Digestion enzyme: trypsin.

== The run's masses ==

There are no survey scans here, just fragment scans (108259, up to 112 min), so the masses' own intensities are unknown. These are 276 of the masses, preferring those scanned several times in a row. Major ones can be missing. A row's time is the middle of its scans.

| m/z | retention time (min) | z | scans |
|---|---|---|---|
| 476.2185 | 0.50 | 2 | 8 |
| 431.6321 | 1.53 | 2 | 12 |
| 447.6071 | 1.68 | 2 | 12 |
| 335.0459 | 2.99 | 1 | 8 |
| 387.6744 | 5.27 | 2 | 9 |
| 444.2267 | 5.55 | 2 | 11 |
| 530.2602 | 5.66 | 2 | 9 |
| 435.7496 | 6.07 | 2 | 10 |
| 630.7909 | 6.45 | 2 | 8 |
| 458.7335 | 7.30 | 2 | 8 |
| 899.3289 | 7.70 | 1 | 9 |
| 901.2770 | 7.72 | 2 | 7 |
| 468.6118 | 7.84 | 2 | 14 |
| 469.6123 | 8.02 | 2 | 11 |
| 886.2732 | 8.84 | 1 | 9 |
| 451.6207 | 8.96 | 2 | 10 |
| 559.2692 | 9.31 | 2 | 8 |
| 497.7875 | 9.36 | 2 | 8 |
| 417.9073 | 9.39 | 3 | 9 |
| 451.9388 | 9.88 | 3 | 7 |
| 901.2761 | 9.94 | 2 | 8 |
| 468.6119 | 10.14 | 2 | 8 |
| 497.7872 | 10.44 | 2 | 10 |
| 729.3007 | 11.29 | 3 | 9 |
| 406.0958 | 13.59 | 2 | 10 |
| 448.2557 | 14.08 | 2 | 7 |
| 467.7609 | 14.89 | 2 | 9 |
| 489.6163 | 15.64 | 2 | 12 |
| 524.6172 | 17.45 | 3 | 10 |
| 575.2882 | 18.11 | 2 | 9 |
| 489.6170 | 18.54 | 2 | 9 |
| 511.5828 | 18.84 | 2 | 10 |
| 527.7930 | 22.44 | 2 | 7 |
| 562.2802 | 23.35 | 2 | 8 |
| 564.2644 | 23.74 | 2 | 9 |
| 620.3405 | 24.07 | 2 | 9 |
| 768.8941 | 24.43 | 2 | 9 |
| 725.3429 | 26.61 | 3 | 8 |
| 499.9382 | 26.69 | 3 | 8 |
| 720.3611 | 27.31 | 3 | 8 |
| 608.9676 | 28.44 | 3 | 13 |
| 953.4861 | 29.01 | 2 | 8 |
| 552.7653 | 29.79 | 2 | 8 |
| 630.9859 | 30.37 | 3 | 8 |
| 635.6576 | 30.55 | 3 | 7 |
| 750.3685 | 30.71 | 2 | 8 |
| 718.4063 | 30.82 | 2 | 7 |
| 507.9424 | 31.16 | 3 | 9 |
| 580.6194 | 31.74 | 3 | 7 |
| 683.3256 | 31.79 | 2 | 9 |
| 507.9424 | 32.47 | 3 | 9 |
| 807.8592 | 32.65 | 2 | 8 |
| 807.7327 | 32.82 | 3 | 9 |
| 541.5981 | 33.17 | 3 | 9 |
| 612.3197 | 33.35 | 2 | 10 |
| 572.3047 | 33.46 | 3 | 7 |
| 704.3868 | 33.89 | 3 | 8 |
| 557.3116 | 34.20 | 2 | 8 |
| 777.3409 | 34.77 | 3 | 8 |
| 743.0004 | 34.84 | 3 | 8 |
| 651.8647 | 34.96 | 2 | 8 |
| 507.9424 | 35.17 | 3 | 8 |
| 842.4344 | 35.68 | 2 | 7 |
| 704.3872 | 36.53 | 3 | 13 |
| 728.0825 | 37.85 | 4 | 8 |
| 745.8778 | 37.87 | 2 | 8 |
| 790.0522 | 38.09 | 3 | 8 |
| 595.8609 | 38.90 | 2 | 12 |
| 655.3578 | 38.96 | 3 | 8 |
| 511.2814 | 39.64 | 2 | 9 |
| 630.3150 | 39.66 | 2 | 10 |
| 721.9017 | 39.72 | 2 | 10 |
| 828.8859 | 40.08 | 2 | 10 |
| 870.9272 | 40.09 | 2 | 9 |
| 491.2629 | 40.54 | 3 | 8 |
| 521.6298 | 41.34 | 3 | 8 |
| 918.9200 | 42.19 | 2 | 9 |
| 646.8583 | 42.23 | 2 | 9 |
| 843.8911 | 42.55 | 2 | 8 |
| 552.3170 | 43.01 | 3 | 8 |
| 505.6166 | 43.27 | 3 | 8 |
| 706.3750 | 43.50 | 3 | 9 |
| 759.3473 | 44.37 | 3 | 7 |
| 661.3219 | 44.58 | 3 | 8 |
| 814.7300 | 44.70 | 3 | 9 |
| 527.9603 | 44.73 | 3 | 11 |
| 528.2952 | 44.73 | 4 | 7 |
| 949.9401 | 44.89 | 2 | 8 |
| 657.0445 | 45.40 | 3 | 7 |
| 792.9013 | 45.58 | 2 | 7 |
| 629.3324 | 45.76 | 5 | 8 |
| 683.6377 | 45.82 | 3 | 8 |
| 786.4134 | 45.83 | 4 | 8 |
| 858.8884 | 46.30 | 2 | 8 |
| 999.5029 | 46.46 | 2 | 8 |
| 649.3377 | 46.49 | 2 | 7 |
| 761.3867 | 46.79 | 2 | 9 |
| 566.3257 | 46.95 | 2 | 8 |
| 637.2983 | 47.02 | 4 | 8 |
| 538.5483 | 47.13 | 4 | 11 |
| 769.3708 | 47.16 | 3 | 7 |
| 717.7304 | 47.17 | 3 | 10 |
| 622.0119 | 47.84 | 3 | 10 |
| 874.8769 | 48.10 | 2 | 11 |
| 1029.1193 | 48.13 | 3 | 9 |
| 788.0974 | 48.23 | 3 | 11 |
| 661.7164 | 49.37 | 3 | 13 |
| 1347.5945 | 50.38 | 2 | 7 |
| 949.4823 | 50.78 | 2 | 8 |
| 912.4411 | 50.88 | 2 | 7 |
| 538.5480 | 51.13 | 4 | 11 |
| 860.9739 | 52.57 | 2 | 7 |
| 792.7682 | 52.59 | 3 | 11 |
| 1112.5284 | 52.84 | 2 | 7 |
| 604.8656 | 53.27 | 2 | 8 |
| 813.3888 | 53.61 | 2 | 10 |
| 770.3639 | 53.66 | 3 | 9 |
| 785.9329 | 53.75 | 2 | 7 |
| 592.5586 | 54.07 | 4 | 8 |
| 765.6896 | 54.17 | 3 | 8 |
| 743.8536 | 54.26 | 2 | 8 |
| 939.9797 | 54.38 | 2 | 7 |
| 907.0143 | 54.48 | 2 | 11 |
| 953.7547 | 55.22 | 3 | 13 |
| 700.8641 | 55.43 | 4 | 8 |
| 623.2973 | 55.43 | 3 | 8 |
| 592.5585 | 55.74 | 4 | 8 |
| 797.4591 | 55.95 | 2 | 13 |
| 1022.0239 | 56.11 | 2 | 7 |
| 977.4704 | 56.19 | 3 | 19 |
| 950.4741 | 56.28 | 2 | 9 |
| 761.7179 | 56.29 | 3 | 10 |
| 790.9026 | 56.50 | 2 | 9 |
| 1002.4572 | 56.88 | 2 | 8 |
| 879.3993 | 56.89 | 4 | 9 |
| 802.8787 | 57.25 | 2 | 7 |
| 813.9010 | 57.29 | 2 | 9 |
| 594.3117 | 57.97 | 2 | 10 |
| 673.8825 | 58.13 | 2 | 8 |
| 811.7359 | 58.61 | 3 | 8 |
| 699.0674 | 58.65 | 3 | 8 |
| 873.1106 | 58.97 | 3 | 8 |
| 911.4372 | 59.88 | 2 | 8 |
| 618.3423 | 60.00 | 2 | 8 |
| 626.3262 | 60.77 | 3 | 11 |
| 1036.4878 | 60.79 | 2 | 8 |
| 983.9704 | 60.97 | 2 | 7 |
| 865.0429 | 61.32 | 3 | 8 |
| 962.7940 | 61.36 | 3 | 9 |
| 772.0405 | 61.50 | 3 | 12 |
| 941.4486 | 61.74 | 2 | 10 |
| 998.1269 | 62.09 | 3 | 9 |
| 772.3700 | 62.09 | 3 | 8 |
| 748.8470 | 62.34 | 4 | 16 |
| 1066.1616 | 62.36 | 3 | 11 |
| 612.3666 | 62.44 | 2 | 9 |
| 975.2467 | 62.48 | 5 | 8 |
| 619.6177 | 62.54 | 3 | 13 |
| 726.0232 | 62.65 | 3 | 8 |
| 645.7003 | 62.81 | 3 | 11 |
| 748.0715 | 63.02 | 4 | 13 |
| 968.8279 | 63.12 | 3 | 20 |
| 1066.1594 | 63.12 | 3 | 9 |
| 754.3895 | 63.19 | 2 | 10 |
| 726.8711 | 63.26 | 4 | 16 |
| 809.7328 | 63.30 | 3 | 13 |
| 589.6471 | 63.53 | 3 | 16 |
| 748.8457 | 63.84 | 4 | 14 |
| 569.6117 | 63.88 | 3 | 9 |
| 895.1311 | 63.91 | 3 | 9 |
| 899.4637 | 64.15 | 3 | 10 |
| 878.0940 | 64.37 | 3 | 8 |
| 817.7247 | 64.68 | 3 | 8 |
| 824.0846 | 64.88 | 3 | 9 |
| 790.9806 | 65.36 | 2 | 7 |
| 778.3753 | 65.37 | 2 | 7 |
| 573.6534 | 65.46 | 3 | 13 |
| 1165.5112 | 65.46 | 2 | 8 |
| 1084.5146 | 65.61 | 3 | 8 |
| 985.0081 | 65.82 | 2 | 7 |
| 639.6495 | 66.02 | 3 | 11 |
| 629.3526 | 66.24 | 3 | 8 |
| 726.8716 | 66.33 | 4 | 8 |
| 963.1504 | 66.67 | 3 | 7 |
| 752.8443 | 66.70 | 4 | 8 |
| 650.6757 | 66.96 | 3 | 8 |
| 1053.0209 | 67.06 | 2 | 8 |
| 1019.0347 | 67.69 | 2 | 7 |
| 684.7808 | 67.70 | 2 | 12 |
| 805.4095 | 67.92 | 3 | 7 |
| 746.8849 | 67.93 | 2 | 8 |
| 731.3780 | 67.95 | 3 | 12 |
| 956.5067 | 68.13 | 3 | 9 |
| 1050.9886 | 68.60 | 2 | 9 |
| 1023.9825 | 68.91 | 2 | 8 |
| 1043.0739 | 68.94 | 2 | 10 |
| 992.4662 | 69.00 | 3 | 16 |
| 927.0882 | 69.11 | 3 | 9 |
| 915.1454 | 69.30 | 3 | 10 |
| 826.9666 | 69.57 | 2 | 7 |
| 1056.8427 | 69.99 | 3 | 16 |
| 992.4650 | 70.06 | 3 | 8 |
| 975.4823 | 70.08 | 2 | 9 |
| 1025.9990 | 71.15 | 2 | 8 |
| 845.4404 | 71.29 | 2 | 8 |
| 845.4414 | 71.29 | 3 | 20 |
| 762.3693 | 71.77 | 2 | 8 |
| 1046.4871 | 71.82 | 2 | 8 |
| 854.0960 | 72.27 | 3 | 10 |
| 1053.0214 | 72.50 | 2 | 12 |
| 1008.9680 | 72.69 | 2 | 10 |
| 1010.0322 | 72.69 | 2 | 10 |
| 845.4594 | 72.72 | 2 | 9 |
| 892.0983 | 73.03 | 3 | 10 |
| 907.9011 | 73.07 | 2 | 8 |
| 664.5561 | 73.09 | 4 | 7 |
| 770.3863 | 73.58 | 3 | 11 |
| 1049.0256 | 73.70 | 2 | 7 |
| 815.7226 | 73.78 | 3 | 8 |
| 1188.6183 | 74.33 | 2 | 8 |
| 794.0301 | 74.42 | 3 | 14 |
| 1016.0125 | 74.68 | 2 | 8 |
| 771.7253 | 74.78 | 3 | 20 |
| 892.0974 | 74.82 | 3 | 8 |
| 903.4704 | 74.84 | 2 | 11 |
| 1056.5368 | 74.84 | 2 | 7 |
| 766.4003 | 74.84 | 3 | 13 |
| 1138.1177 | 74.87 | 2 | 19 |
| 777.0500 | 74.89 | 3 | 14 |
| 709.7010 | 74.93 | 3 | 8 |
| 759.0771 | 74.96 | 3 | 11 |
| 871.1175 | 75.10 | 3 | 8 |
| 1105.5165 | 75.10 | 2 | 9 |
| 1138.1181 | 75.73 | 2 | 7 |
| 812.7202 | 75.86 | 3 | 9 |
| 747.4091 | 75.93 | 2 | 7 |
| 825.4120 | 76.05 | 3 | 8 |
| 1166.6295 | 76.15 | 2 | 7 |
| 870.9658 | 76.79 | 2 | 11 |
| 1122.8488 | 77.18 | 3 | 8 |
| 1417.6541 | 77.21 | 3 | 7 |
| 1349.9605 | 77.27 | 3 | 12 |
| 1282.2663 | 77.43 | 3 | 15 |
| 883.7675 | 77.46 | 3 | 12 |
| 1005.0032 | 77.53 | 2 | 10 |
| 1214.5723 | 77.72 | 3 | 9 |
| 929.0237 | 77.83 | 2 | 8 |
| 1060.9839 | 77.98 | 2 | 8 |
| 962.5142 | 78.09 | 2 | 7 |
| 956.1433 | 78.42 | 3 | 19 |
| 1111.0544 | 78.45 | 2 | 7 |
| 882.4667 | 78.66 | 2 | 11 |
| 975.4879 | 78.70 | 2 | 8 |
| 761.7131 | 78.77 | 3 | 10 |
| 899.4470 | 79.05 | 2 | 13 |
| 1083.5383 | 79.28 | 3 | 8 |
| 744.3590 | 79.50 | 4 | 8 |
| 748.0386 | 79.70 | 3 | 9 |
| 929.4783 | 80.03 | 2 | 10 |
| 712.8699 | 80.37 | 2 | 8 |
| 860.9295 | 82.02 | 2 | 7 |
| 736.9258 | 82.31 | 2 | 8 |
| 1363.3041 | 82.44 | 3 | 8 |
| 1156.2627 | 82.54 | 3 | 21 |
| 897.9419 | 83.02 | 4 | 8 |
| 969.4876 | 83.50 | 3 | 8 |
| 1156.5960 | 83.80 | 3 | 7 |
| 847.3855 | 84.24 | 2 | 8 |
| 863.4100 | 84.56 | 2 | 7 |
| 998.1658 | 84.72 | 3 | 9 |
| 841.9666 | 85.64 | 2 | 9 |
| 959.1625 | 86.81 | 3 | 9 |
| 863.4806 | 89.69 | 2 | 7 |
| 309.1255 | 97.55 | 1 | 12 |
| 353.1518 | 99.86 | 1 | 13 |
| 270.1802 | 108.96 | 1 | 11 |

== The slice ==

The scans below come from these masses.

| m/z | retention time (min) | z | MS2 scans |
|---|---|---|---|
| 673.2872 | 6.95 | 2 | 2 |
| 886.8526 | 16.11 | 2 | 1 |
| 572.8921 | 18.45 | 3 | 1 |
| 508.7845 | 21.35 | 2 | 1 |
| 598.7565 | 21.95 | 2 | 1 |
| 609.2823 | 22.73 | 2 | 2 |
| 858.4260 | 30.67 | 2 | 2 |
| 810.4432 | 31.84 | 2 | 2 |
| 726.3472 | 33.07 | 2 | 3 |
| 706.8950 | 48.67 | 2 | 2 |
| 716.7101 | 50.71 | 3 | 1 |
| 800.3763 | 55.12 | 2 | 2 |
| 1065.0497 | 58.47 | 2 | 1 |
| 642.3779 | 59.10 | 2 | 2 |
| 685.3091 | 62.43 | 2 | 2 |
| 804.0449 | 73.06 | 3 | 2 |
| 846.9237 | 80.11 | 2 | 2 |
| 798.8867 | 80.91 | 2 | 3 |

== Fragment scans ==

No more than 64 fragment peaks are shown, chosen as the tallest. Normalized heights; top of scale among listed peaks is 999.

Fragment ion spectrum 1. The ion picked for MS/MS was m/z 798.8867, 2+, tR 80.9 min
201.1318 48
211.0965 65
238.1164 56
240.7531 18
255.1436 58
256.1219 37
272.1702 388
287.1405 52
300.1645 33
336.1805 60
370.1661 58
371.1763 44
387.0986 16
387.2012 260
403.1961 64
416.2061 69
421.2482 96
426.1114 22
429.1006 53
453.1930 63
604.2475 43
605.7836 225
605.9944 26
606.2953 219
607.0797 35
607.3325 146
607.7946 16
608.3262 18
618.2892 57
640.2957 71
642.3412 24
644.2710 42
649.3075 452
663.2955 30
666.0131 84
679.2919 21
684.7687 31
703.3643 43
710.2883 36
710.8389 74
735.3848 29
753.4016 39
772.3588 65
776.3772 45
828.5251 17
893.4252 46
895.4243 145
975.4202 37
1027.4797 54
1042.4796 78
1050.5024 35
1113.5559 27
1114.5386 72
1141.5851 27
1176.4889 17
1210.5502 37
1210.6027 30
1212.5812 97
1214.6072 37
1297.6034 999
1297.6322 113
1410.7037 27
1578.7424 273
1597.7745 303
Peak identities:
- y3, 421.2482
- y4, 607.3325
- y5, 735.3848
- y6, 895.4243
- y7, 1042.4796
- y9, 1210.6027
- y9^2+, 605.7836
- y10, 1297.6034
- y10^2+, 649.3075
- y11, 1410.7037
- b2, 300.1645
- b3, 387.2012
- y10-H2O^2+, 640.2957
- a2, 272.1702
- int. SPAF, 403.1961
- int. PAFC[+57.0215]Q, 604.2475
Top candidate: WISPAFC[+57.0215]QWFVR - 0.99

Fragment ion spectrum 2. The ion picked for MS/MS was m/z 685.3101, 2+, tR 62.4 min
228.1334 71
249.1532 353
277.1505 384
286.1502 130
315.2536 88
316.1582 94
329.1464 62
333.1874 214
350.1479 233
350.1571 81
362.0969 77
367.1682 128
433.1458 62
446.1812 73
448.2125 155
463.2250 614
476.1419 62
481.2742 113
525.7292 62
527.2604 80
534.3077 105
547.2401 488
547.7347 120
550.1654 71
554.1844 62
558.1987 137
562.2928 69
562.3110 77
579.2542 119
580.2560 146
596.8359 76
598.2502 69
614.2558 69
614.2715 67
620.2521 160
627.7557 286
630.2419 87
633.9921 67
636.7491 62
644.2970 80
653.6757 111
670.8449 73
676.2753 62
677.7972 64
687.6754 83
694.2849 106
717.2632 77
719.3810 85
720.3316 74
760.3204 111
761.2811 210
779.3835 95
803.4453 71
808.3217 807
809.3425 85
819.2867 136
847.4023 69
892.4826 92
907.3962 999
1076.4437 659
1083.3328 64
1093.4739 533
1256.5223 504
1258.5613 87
Peak identities:
- y2, 333.1874
- y3, 448.2125
- y4, 579.2542
- y5, 694.2849
- y6, 808.3217
- y7, 907.3962
- y8, 1093.4739
- y8^2+, 547.2401
- y9, 1256.5223
- b2, 277.1505
- b3, 463.2250
- b4, 562.3110
- y2-NH3, 316.1582
- y5-H2O, 676.2753
- y8-NH3, 1076.4437
- y9-NH3^2+, 620.2521
- a2, 249.1532
- int. WV, 286.1502
- int. YW, 350.1479
- int. DMD, 362.0969
- int. NDMD, 476.1419
Top candidate: IYWVNDMDWK - 0.99

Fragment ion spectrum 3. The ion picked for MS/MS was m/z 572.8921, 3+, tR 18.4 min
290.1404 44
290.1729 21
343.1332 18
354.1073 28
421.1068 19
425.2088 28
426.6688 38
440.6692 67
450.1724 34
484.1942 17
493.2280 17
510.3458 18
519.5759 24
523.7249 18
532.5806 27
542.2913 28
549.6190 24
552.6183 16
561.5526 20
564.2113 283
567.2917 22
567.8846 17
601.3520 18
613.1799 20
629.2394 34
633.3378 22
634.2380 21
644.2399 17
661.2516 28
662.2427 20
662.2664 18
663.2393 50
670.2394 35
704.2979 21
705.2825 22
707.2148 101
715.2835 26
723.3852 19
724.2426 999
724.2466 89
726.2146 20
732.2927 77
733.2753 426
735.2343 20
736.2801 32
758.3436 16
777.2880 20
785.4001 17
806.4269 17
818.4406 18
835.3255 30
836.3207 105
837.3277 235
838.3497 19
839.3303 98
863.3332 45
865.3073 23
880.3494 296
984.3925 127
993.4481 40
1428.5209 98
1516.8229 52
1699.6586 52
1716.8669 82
Peak identities:
- y2, 290.1404
- y3, 450.1724
- y4, 564.2113
- y5, 724.2466
- y6, 837.3277
- y7, 984.3925
- b5, 662.2427
- b6, 733.2753
- b7, 880.3494
- b7^2+, 440.6692
- b8, 993.4481
- y5-NH3, 707.2148
- y5-NH3^2+, 354.1073
- y7-NH3^2+, 484.1942
- b5-H2O, 644.2399
- b6-H2O, 715.2835
- b7-NH3, 863.3332
- a6, 705.2825
Top candidate: N[+0.9840]KEC[+57.0215]EAFIC[+57.0215]NC[+57.0215]DR - 0.95

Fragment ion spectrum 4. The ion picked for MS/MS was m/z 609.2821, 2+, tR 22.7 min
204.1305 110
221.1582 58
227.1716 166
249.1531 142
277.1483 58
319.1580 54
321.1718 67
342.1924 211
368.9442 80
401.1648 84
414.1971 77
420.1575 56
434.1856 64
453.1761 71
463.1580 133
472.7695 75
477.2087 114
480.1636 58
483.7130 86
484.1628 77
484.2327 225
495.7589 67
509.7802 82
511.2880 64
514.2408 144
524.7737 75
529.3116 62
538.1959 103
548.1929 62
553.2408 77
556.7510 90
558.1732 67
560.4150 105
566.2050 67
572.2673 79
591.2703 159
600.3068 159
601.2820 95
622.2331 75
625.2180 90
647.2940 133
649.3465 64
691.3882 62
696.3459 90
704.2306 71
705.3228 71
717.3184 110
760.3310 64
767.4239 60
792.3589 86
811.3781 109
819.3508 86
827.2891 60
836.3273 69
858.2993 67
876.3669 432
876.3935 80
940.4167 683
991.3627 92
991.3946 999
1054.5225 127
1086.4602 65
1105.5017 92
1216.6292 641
Peak identities:
- y3, 321.1718
- y4, 484.2327
- y5, 647.2940
- y7, 819.3508
- y8, 876.3669
- y9, 991.3946
- b2, 227.1716
- b3, 342.1924
- b5, 514.2408
- y7-H2O^2+, 401.1648
- y10-H2O, 1086.4602
Top candidate: LLDGDGYYSSK - 0.99

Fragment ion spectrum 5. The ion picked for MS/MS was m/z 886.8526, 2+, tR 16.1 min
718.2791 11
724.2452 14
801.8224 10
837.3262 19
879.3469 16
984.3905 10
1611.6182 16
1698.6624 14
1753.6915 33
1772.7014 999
Peak identities:
- y5, 724.2452
- y6, 837.3262
- y7, 984.3905
- b5, 718.2791
Top candidate: [+57.0215]-NKEC[+57.0215]EAFIC[+57.0215]NC[+57.0215]DR - 0.30

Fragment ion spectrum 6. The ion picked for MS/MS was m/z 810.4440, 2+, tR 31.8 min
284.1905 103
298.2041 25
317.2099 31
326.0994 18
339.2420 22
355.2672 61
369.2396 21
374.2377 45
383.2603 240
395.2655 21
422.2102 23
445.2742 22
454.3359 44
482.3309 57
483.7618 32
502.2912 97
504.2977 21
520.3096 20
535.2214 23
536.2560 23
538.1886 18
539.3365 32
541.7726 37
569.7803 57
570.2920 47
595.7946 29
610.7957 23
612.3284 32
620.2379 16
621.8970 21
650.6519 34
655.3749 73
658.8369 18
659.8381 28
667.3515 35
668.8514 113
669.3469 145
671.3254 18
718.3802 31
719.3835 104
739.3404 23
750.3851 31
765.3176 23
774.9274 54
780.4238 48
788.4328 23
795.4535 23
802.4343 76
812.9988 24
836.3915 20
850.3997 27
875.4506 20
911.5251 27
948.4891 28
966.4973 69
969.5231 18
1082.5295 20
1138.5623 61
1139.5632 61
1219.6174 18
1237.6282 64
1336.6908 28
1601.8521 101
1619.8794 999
Peak identities:
- y4, 374.2377
- y5, 445.2742
- y6, 502.2912
- y9, 795.4535
- y11, 966.4973
- y11^2+, 483.7618
- y13, 1138.5623
- y13^2+, 569.7803
- y14, 1237.6282
- y15, 1336.6908
- y15^2+, 668.8514
- y16^2+, 718.3802
- y17^2+, 774.9274
- b3, 284.1905
- b4, 383.2603
- b5, 482.3309
- y14-H2O, 1219.6174
- y14-NH3^2+, 610.7957
- y15-H2O^2+, 659.8381
- a4, 355.2672
- a5, 454.3359
- precursor, 1619.8794
- y15^2+ 13C, 669.3469
- y13 13C, 1139.5632
Top candidate: ALVVVGDGNGHVGAGLGK - 0.99

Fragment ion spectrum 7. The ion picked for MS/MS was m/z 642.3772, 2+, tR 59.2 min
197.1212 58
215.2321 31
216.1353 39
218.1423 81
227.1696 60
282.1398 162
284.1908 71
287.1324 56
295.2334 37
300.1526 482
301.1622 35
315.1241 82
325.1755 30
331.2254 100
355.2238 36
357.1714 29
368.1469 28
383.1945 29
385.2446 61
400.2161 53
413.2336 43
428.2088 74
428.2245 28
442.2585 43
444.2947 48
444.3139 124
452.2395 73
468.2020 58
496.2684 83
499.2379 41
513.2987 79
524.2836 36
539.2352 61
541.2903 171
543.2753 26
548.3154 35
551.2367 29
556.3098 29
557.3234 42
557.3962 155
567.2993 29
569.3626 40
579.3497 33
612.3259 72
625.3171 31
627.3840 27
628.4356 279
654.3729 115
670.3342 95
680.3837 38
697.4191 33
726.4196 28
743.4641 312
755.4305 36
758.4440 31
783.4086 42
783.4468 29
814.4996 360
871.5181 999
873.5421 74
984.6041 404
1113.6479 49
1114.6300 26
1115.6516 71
Peak identities:
- y3, 331.2254
- y4, 444.3139
- y5, 557.3962
- y6, 628.4356
- y7, 743.4641
- y8, 814.4996
- y9, 871.5181
- y10, 984.6041
- y11, 1113.6479
- y11^2+, 557.3234
- b3, 300.1526
- b4, 413.2336
- b6, 541.2903
- y7-NH3, 726.4196
- y11-H2O^2+, 548.3154
- b3-H2O, 282.1398
- b5-H2O, 452.2395
- a4, 385.2446
- a6, 513.2987
- int. IGAD, 357.1714
Top candidate: AVEIGADAILLAK - 0.99

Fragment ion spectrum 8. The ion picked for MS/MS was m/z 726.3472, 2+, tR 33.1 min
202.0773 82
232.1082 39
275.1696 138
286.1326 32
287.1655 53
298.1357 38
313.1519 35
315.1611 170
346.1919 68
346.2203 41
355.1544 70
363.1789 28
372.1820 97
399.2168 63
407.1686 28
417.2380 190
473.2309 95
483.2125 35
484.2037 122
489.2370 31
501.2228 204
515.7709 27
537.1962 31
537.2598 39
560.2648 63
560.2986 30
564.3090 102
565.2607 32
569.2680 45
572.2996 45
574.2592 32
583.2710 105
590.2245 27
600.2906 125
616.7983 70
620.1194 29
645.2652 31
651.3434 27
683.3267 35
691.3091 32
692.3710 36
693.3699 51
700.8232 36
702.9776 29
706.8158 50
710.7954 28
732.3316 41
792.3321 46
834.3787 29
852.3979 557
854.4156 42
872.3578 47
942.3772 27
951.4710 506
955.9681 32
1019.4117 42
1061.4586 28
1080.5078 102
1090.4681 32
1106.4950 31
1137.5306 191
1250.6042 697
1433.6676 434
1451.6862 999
Peak identities:
- y3, 275.1696
- y5, 417.2380
- y6, 564.3090
- y7, 692.3710
- y8, 852.3979
- y9, 951.4710
- y10, 1080.5078
- y11, 1137.5306
- y11^2+, 569.2680
- y12, 1250.6042
- b2, 202.0773
- b3, 315.1611
- b4, 372.1820
- b5, 501.2228
- b6, 600.2906
- b10, 1106.4950
- y11-H2O^2+, 560.2648
- y12-H2O^2+, 616.7983
- b3-NH3, 298.1357
- b4-NH3, 355.1544
- b5-H2O, 483.2125
- b5-NH3, 484.2037
- b6-NH3, 583.2710
- a3, 287.1655
- a5, 473.2309
- a6, 572.2996
- precursor, 1451.6862
Top candidate: SNIGEVC[+57.0215]QFAAAGK - 0.99

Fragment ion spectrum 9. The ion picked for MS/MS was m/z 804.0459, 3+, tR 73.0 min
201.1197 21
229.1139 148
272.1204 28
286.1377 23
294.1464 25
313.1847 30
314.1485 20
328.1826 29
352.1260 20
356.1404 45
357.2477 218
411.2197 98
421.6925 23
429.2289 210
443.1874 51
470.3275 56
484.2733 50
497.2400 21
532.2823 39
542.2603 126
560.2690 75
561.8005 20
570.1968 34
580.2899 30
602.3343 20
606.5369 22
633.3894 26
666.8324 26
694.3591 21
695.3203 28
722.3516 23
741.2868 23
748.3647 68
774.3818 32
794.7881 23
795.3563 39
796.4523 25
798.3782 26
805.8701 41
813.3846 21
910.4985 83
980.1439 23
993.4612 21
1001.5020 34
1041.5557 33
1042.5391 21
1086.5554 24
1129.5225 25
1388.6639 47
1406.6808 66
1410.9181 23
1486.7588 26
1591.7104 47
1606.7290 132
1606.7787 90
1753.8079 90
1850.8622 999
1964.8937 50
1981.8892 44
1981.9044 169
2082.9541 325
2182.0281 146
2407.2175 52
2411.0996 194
Peak identities:
- y4, 532.2823
- y12^2+, 666.8324
- y13^2+, 748.3647
- y15, 1753.8079
- y16, 1850.8622
- y17, 1981.9044
- y18, 2082.9541
- y19, 2182.0281
- b2, 229.1139
- b3, 328.1826
- b4, 429.2289
- b5, 560.2690
- y14-H2O, 1606.7787
- y17-NH3, 1964.8937
- b4-H2O, 411.2197
- b5-H2O, 542.2603
- a2, 201.1197
- precursor-NH3^3+, 798.3782
- int. GDV, 272.1204
- int. GD[+14.0157]V, 286.1377
- int. PEE, 356.1404
Top candidate: VEVTMPEEYMGDVIGD[+14.0157]VNSRR - 0.15 / VEVTMPEEYMGD[+14.0157]VIGDVNSRR - 0.15

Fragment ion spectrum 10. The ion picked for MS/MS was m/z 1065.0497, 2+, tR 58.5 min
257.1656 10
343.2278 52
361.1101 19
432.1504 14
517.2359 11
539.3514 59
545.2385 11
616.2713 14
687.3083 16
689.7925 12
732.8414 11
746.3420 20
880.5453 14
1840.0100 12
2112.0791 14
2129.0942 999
Peak identities:
- y3, 343.2278
- y5, 539.3514
- y8, 880.5453
- y18, 1840.0100
- b3, 361.1101
- b4, 432.1504
- b5, 545.2385
- b6, 616.2713
- b7, 687.3083
- b13^2+, 689.7925
- b14^2+, 746.3420
Top candidate: C[+57.0215]EAAIAAGKFDDEIVPVPVK - 0.99

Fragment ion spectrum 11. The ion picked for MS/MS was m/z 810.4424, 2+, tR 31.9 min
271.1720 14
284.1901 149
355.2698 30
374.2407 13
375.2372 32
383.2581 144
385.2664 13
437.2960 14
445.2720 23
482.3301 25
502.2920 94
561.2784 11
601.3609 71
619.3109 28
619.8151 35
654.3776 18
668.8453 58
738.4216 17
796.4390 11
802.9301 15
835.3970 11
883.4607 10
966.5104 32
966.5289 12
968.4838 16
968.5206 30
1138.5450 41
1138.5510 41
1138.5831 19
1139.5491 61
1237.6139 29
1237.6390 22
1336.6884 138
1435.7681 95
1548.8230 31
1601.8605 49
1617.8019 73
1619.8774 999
Same precursor as scan 6 and at about the same time. Shared peaks include scan 6's y4, y5, y6, y11, y13, y14, y15 and y15^2+.
Peak identities:
- y4, 374.2407
- y5, 445.2720
- y6, 502.2920
- y7, 601.3609
- y8, 738.4216
- y11, 966.5104
- y13, 1138.5510
- y14, 1237.6390
- y14^2+, 619.3109
- y15, 1336.6884
- y15^2+, 668.8453
- y16, 1435.7681
- y17, 1548.8230
- b3, 284.1901
- b4, 383.2581
- b5, 482.3301
- b7, 654.3776
- y13-NH3^2+, 561.2784
- a4, 355.2698
- precursor, 1619.8774
- y14^2+ 13C, 619.8151
Top candidate: ALVVVGDGNGHVGAGLGK - 0.99

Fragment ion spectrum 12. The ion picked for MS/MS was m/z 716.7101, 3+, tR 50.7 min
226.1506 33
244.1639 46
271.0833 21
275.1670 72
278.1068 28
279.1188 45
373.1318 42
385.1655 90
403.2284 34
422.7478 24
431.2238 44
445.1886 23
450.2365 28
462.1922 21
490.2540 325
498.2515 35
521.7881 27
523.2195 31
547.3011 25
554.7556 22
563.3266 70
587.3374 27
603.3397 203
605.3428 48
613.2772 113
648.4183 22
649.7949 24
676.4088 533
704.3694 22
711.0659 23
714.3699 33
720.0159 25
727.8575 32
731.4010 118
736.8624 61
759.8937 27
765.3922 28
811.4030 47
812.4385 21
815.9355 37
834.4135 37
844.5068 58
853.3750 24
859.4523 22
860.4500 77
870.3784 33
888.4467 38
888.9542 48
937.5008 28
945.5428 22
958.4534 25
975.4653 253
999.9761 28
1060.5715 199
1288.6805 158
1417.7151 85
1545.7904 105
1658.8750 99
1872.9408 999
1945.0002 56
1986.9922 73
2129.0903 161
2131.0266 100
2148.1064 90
Peak identities:
- y3, 275.1670
- y4, 403.2284
- y5, 490.2540
- y6, 603.3397
- y7, 731.4010
- y8, 860.4500
- y9, 975.4653
- y14^2+, 736.8624
- b4, 450.2365
- b5, 563.3266
- b6, 676.4088
- b8, 844.5068
- b8^2+, 422.7478
- b9, 945.5428
- b10, 1060.5715
- b11^2+, 587.3374
- b12, 1288.6805
- b13, 1417.7151
- b14, 1545.7904
- b15, 1658.8750
- b17^2+, 937.5008
- b18, 1945.0002
- y7-NH3, 714.3699
- y9-NH3, 958.4534
- y14-H2O^2+, 727.8575
- b10-H2O^2+, 521.7881
- a6, 648.4183
- precursor, 2148.1064
- int. DEQ, 373.1318
- int. TDLD, 445.1886
- int. PATDL, 498.2515
- int. PATDLD, 613.2772
Top candidate: LAQHLIPATDLDEQISQAGK - 0.99

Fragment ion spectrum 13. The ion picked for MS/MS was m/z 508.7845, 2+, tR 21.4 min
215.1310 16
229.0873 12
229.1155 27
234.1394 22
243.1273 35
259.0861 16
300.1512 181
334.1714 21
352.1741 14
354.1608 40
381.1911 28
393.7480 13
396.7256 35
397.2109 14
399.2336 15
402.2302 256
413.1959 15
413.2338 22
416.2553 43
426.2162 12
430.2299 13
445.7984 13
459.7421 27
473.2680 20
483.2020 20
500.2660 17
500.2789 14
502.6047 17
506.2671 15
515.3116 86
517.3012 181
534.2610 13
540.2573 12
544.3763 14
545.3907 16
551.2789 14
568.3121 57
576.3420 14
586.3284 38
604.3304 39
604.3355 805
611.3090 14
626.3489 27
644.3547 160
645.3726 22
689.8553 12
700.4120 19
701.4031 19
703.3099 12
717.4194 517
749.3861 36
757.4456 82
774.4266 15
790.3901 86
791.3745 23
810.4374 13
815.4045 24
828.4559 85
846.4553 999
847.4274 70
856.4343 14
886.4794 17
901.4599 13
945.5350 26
Peak identities:
- y3, 416.2553
- y4, 517.3012
- y5, 604.3355
- y6, 717.4194
- y7, 846.4553
- y8, 945.5350
- y8^2+, 473.2680
- b3, 300.1512
- b4, 413.2338
- b5, 500.2660
- y3-NH3, 399.2336
- y5-H2O, 586.3284
- y7-H2O, 828.4559
- precursor-NH3^2+, 500.2789
- int. VE, 229.1155
Top candidate: AVELSTLQR - 0.99

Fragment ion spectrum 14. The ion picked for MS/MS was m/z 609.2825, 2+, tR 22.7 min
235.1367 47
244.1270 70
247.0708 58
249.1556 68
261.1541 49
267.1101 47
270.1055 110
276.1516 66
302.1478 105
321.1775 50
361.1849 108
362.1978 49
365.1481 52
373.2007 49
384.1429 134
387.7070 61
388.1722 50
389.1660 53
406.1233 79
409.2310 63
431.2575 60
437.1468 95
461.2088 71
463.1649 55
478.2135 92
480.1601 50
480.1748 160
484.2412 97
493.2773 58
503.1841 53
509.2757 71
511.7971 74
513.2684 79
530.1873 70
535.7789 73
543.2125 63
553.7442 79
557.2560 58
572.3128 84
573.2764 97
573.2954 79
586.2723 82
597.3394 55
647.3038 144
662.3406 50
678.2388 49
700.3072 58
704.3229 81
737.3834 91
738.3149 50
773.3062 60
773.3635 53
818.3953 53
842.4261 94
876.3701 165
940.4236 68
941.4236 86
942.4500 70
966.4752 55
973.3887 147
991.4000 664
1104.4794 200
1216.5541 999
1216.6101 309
The same precursor as scan 4 and at about the same time. Recurring here: that scan's y3, y4, y5, y8 and y9.
Peak identities:
- y3, 321.1775
- y4, 484.2412
- y5, 647.3038
- y6, 704.3229
- y8, 876.3701
- y9, 991.4000
- y10, 1104.4794
- y9-H2O, 973.3887
Top candidate: LLDGDGYYSSK - 0.99

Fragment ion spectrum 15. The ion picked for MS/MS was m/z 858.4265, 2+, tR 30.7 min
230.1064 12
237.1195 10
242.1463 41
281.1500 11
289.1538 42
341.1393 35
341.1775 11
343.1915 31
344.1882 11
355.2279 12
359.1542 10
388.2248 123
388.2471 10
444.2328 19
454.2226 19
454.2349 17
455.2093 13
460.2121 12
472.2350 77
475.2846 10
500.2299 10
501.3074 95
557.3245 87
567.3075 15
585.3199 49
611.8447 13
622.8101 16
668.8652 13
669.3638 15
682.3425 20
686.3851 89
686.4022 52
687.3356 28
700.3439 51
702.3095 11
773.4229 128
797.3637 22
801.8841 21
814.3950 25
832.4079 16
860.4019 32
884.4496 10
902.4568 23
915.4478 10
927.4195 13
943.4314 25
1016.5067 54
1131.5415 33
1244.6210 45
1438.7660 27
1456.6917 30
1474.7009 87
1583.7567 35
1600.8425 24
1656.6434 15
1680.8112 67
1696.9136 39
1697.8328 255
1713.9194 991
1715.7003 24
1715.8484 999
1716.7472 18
Peak identities:
- y3, 388.2248
- y4, 501.3074
- y6, 686.4022
- y7, 773.4229
- y8, 902.4568
- y9, 1016.5067
- y10, 1131.5415
- y11, 1244.6210
- y11^2+, 622.8101
- y12^2+, 687.3356
- y13, 1474.7009
- y14^2+, 801.8841
- b2, 242.1463
- b3, 343.1915
- b4, 472.2350
- b5, 585.3199
- b6, 700.3439
- b7, 814.3950
- b8, 943.4314
- y6-NH3, 669.3638
- y8-H2O, 884.4496
- y13-H2O, 1456.6917
- b4-H2O, 454.2349
- b4-NH3, 455.2093
- b5-H2O, 567.3075
- b6-H2O, 682.3425
- b7-NH3, 797.3637
- a5, 557.3245
- precursor, 1715.8484
- int. QTE, 359.1542
Top candidate: LQTELDNESGQIVNR - 0.99

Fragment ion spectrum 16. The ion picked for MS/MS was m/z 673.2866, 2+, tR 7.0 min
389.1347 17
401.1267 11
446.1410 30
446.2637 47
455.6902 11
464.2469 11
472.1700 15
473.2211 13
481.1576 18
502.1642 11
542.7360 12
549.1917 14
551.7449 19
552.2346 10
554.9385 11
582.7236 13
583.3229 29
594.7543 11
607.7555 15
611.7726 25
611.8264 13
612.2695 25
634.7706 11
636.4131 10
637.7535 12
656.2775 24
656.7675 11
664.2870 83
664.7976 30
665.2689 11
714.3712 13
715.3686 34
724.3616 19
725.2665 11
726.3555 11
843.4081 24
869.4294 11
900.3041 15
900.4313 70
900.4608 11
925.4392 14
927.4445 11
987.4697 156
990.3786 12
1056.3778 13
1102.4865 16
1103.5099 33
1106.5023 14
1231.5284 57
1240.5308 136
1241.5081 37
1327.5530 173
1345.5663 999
Peak identities:
- y4, 446.2637
- y5, 583.3229
- y6, 714.3712
- y7, 843.4081
- y8, 900.4313
- y9, 987.4697
- y10, 1102.4865
- y10^2+, 551.7449
- y11, 1231.5284
- b4, 446.1410
- b8, 900.3041
- y10-H2O^2+, 542.7360
- y11-NH3^2+, 607.7555
- precursor-H2O^2+, 664.2870
- precursor, 1345.5663
Top candidate: NEDSGEMHGLTR - 0.99

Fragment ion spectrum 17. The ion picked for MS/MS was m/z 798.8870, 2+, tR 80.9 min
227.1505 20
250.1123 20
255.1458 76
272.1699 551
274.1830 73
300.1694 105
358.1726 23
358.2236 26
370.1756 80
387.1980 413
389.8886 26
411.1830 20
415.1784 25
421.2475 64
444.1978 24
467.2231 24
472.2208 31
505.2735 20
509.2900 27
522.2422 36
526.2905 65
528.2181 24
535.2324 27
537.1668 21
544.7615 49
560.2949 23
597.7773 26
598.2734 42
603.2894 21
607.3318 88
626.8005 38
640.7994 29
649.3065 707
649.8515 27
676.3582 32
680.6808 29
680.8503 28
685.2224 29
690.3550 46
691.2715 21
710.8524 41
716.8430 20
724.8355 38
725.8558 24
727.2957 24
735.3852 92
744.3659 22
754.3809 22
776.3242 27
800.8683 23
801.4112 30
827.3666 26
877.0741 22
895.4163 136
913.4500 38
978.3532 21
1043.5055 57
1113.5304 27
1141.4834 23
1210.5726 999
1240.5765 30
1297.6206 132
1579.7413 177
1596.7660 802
Same precursor as scan 1 and at about the same time. The peaks in common include that scan's b2, b3, y3, y4, y5, y6, y10 and y10^2+.
Peak identities:
- y2, 274.1830
- y3, 421.2475
- y4, 607.3318
- y5, 735.3852
- y6, 895.4163
- y8, 1113.5304
- y9, 1210.5726
- y10, 1297.6206
- y10^2+, 649.3065
- b2, 300.1694
- b3, 387.1980
- y10-NH3^2+, 640.7994
- a2, 272.1699
- precursor, 1596.7660
Top candidate: WISPAFC[+57.0215]QWFVR - 0.99

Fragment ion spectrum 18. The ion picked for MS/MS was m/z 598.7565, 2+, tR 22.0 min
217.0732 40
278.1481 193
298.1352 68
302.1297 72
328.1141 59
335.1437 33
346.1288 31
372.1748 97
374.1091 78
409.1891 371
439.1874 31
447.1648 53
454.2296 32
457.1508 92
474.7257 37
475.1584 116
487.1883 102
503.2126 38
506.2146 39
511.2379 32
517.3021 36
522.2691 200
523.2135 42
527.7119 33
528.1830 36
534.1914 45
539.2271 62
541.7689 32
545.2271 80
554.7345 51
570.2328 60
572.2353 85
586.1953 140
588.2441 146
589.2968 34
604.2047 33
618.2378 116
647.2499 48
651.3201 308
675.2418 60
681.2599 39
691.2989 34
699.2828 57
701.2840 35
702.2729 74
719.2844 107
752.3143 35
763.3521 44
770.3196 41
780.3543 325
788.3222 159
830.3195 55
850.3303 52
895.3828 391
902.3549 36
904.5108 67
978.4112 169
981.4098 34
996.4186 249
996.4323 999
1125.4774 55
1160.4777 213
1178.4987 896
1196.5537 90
Peak identities:
- y2, 278.1481
- y3, 409.1891
- y4, 522.2691
- y5, 651.3201
- y6, 780.3543
- y7, 895.3828
- y8, 996.4323
- y9, 1125.4774
- b3, 302.1297
- b6, 675.2418
- b7, 788.3222
- y7-H2O^2+, 439.1874
- y8-H2O, 978.4112
- y9-NH3^2+, 554.7345
- b5-H2O, 528.1830
- b7-H2O, 770.3196
- int. EEL, 372.1748
- int. ETDE, 475.1584
- int. EELM, 503.2126
Top candidate: AETDEELMMK - 0.99

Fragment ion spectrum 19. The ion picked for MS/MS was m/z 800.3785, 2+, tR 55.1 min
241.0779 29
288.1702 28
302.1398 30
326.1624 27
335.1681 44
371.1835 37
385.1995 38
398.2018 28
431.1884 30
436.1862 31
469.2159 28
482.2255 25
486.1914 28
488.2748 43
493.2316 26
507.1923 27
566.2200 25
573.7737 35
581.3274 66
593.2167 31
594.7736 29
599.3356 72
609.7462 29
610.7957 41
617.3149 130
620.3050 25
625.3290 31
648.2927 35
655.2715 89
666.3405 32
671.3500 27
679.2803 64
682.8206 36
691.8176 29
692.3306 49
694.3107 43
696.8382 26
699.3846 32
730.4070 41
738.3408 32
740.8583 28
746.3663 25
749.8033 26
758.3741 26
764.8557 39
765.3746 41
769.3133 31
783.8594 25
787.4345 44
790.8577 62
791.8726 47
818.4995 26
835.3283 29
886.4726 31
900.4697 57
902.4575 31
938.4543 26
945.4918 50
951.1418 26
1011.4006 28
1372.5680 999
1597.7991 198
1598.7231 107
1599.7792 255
Peak identities: none made
Top candidate: no peptide assigned

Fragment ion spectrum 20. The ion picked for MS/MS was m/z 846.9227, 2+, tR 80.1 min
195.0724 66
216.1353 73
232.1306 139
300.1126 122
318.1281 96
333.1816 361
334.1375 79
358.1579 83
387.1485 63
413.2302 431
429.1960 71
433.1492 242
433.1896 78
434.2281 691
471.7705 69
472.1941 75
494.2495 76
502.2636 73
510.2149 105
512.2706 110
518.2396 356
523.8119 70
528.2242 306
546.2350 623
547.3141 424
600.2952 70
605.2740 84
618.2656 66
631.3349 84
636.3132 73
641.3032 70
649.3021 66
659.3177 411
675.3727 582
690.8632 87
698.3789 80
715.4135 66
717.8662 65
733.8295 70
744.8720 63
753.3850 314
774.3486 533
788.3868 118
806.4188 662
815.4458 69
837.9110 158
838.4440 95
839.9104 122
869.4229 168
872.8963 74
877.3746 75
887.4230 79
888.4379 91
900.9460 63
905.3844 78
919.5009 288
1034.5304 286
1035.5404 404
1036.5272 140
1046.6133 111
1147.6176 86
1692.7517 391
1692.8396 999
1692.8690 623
Peak identities:
- y3, 333.1816
- y4, 434.2281
- y5, 547.3141
- y6, 675.3727
- y7, 806.4188
- y8, 919.5009
- y9, 1034.5304
- y10, 1147.6176
- b3, 318.1281
- b4, 433.1492
- b5, 546.2350
- b6, 659.3177
- b7, 774.3486
- b8, 887.4230
- y7-H2O, 788.3868
- b3-H2O, 300.1126
- b5-H2O, 528.2242
- b6-H2O, 641.3032
- b8-H2O, 869.4229
- a5, 518.2396
- precursor-H2O^2+, 837.9110
- precursor, 1692.8396
- int. EDL, 358.1579
Top candidate: TSEDLLDLMQITTGR - 0.99

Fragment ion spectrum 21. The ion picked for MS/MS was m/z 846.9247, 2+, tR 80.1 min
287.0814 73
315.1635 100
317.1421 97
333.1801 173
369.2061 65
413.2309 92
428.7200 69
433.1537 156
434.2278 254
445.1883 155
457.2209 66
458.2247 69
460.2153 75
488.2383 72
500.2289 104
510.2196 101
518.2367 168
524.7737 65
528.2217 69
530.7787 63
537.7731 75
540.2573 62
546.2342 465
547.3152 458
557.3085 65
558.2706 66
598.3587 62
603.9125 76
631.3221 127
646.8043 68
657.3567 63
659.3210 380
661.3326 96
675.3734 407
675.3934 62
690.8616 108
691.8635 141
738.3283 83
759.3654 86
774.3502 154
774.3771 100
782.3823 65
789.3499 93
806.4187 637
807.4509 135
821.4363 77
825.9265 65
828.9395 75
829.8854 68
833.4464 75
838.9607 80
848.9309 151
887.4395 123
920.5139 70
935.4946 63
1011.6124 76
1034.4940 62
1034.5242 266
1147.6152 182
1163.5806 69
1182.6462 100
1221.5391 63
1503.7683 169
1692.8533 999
The same precursor as scan 20 and at about the same time. Shared peaks include that scan's b8, y3, y4, y5, y6, y7, y9 and y10.
Peak identities:
- y3, 333.1801
- y4, 434.2278
- y5, 547.3152
- y6, 675.3734
- y7, 806.4187
- y9, 1034.5242
- y10, 1147.6152
- b4, 433.1537
- b5, 546.2342
- b6, 659.3210
- b7, 774.3502
- b8, 887.4395
- y6-H2O, 657.3567
- b5-H2O, 528.2217
- a6, 631.3221
- int. SEDL, 445.1883
Top candidate: TSEDLLDLMQITTGR - 0.99

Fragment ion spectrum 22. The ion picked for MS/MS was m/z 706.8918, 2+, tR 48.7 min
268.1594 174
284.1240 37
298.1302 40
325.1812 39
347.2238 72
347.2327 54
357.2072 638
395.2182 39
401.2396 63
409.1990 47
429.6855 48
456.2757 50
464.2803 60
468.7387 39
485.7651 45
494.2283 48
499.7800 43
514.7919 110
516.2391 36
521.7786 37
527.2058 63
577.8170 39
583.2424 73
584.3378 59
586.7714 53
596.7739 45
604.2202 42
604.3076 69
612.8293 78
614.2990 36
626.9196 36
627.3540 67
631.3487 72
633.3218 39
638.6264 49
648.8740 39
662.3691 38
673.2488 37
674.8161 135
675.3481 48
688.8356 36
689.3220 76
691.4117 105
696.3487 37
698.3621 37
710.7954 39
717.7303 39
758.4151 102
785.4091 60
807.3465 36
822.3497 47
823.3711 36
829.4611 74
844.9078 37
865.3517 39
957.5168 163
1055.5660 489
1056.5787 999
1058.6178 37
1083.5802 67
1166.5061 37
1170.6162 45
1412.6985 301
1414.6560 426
Peak identities:
- y4, 357.2072
- y5, 456.2757
- y7, 584.3378
- b7, 758.4151
- b8, 829.4611
- b10, 957.5168
- b11, 1056.5787
- b14^2+, 662.3691
Top candidate: LDHPPVVAAGVPVAA - 0.65

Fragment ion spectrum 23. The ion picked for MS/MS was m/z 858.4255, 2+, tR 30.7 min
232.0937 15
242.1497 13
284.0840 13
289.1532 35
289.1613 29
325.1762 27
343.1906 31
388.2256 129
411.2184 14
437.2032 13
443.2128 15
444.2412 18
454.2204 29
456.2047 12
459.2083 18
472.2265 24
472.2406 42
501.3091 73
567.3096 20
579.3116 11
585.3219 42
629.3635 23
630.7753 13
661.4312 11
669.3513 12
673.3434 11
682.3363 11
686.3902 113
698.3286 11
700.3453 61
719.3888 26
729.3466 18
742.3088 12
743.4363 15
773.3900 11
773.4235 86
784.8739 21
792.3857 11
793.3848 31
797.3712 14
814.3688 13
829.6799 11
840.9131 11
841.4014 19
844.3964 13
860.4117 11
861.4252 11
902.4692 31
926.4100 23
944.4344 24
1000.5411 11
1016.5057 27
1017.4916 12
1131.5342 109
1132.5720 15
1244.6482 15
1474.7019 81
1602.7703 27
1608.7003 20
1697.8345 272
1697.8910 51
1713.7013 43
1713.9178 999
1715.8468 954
The same precursor as scan 15 and at about the same time. The peaks in common include that scan's y3, y4, y6, y7, y8, y9, y10 and y13.
Peak identities:
- y2, 289.1613
- y3, 388.2256
- y4, 501.3091
- y5, 629.3635
- y6, 686.3902
- y7, 773.4235
- y8, 902.4692
- y9, 1016.5057
- y10, 1131.5342
- y13, 1474.7019
- y14, 1602.7703
- b2, 242.1497
- b4, 472.2406
- b5, 585.3219
- b6, 700.3453
- y13-NH3^2+, 729.3466
- y14-NH3^2+, 793.3848
- b5-H2O, 567.3096
- b6-H2O, 682.3363
- b7-NH3, 797.3712
- b8-NH3, 926.4100
- a4, 444.2412
- precursor, 1715.8468
- int. TELD, 459.2083
Top candidate: LQTELDNESGQIVNR - 0.99

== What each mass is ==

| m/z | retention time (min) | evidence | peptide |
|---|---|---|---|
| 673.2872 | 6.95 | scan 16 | NEDSGEMHGLTR |
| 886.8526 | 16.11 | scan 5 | [+57.0215]-NKEC[+57.0215]EAFIC[+57.0215]NC[+57.0215]DR (only a guess) |
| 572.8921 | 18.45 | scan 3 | N[+0.9840]KEC[+57.0215]EAFIC[+57.0215]NC[+57.0215]DR |
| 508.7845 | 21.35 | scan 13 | AVELSTLQR |
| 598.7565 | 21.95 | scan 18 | AETDEELMMK |
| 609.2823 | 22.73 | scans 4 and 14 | LLDGDGYYSSK |
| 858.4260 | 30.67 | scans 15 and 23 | LQTELDNESGQIVNR |
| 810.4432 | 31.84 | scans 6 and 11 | ALVVVGDGNGHVGAGLGK |
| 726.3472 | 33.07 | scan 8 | SNIGEVC[+57.0215]QFAAAGK |
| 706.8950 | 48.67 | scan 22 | LDHPPVVAAGVPVAA (uncertain) |
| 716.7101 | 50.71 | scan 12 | LAQHLIPATDLDEQISQAGK |
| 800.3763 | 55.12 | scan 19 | unknown |
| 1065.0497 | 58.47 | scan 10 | C[+57.0215]EAAIAAGKFDDEIVPVPVK |
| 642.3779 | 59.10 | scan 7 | AVEIGADAILLAK |
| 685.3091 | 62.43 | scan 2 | IYWVNDMDWK |
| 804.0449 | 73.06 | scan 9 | VEVTMPEEYMGDVIGD[+14.0157]VNSRR (only a guess) |
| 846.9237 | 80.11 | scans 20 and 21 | TSEDLLDLMQITTGR |
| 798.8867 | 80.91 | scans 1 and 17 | WISPAFC[+57.0215]QWFVR |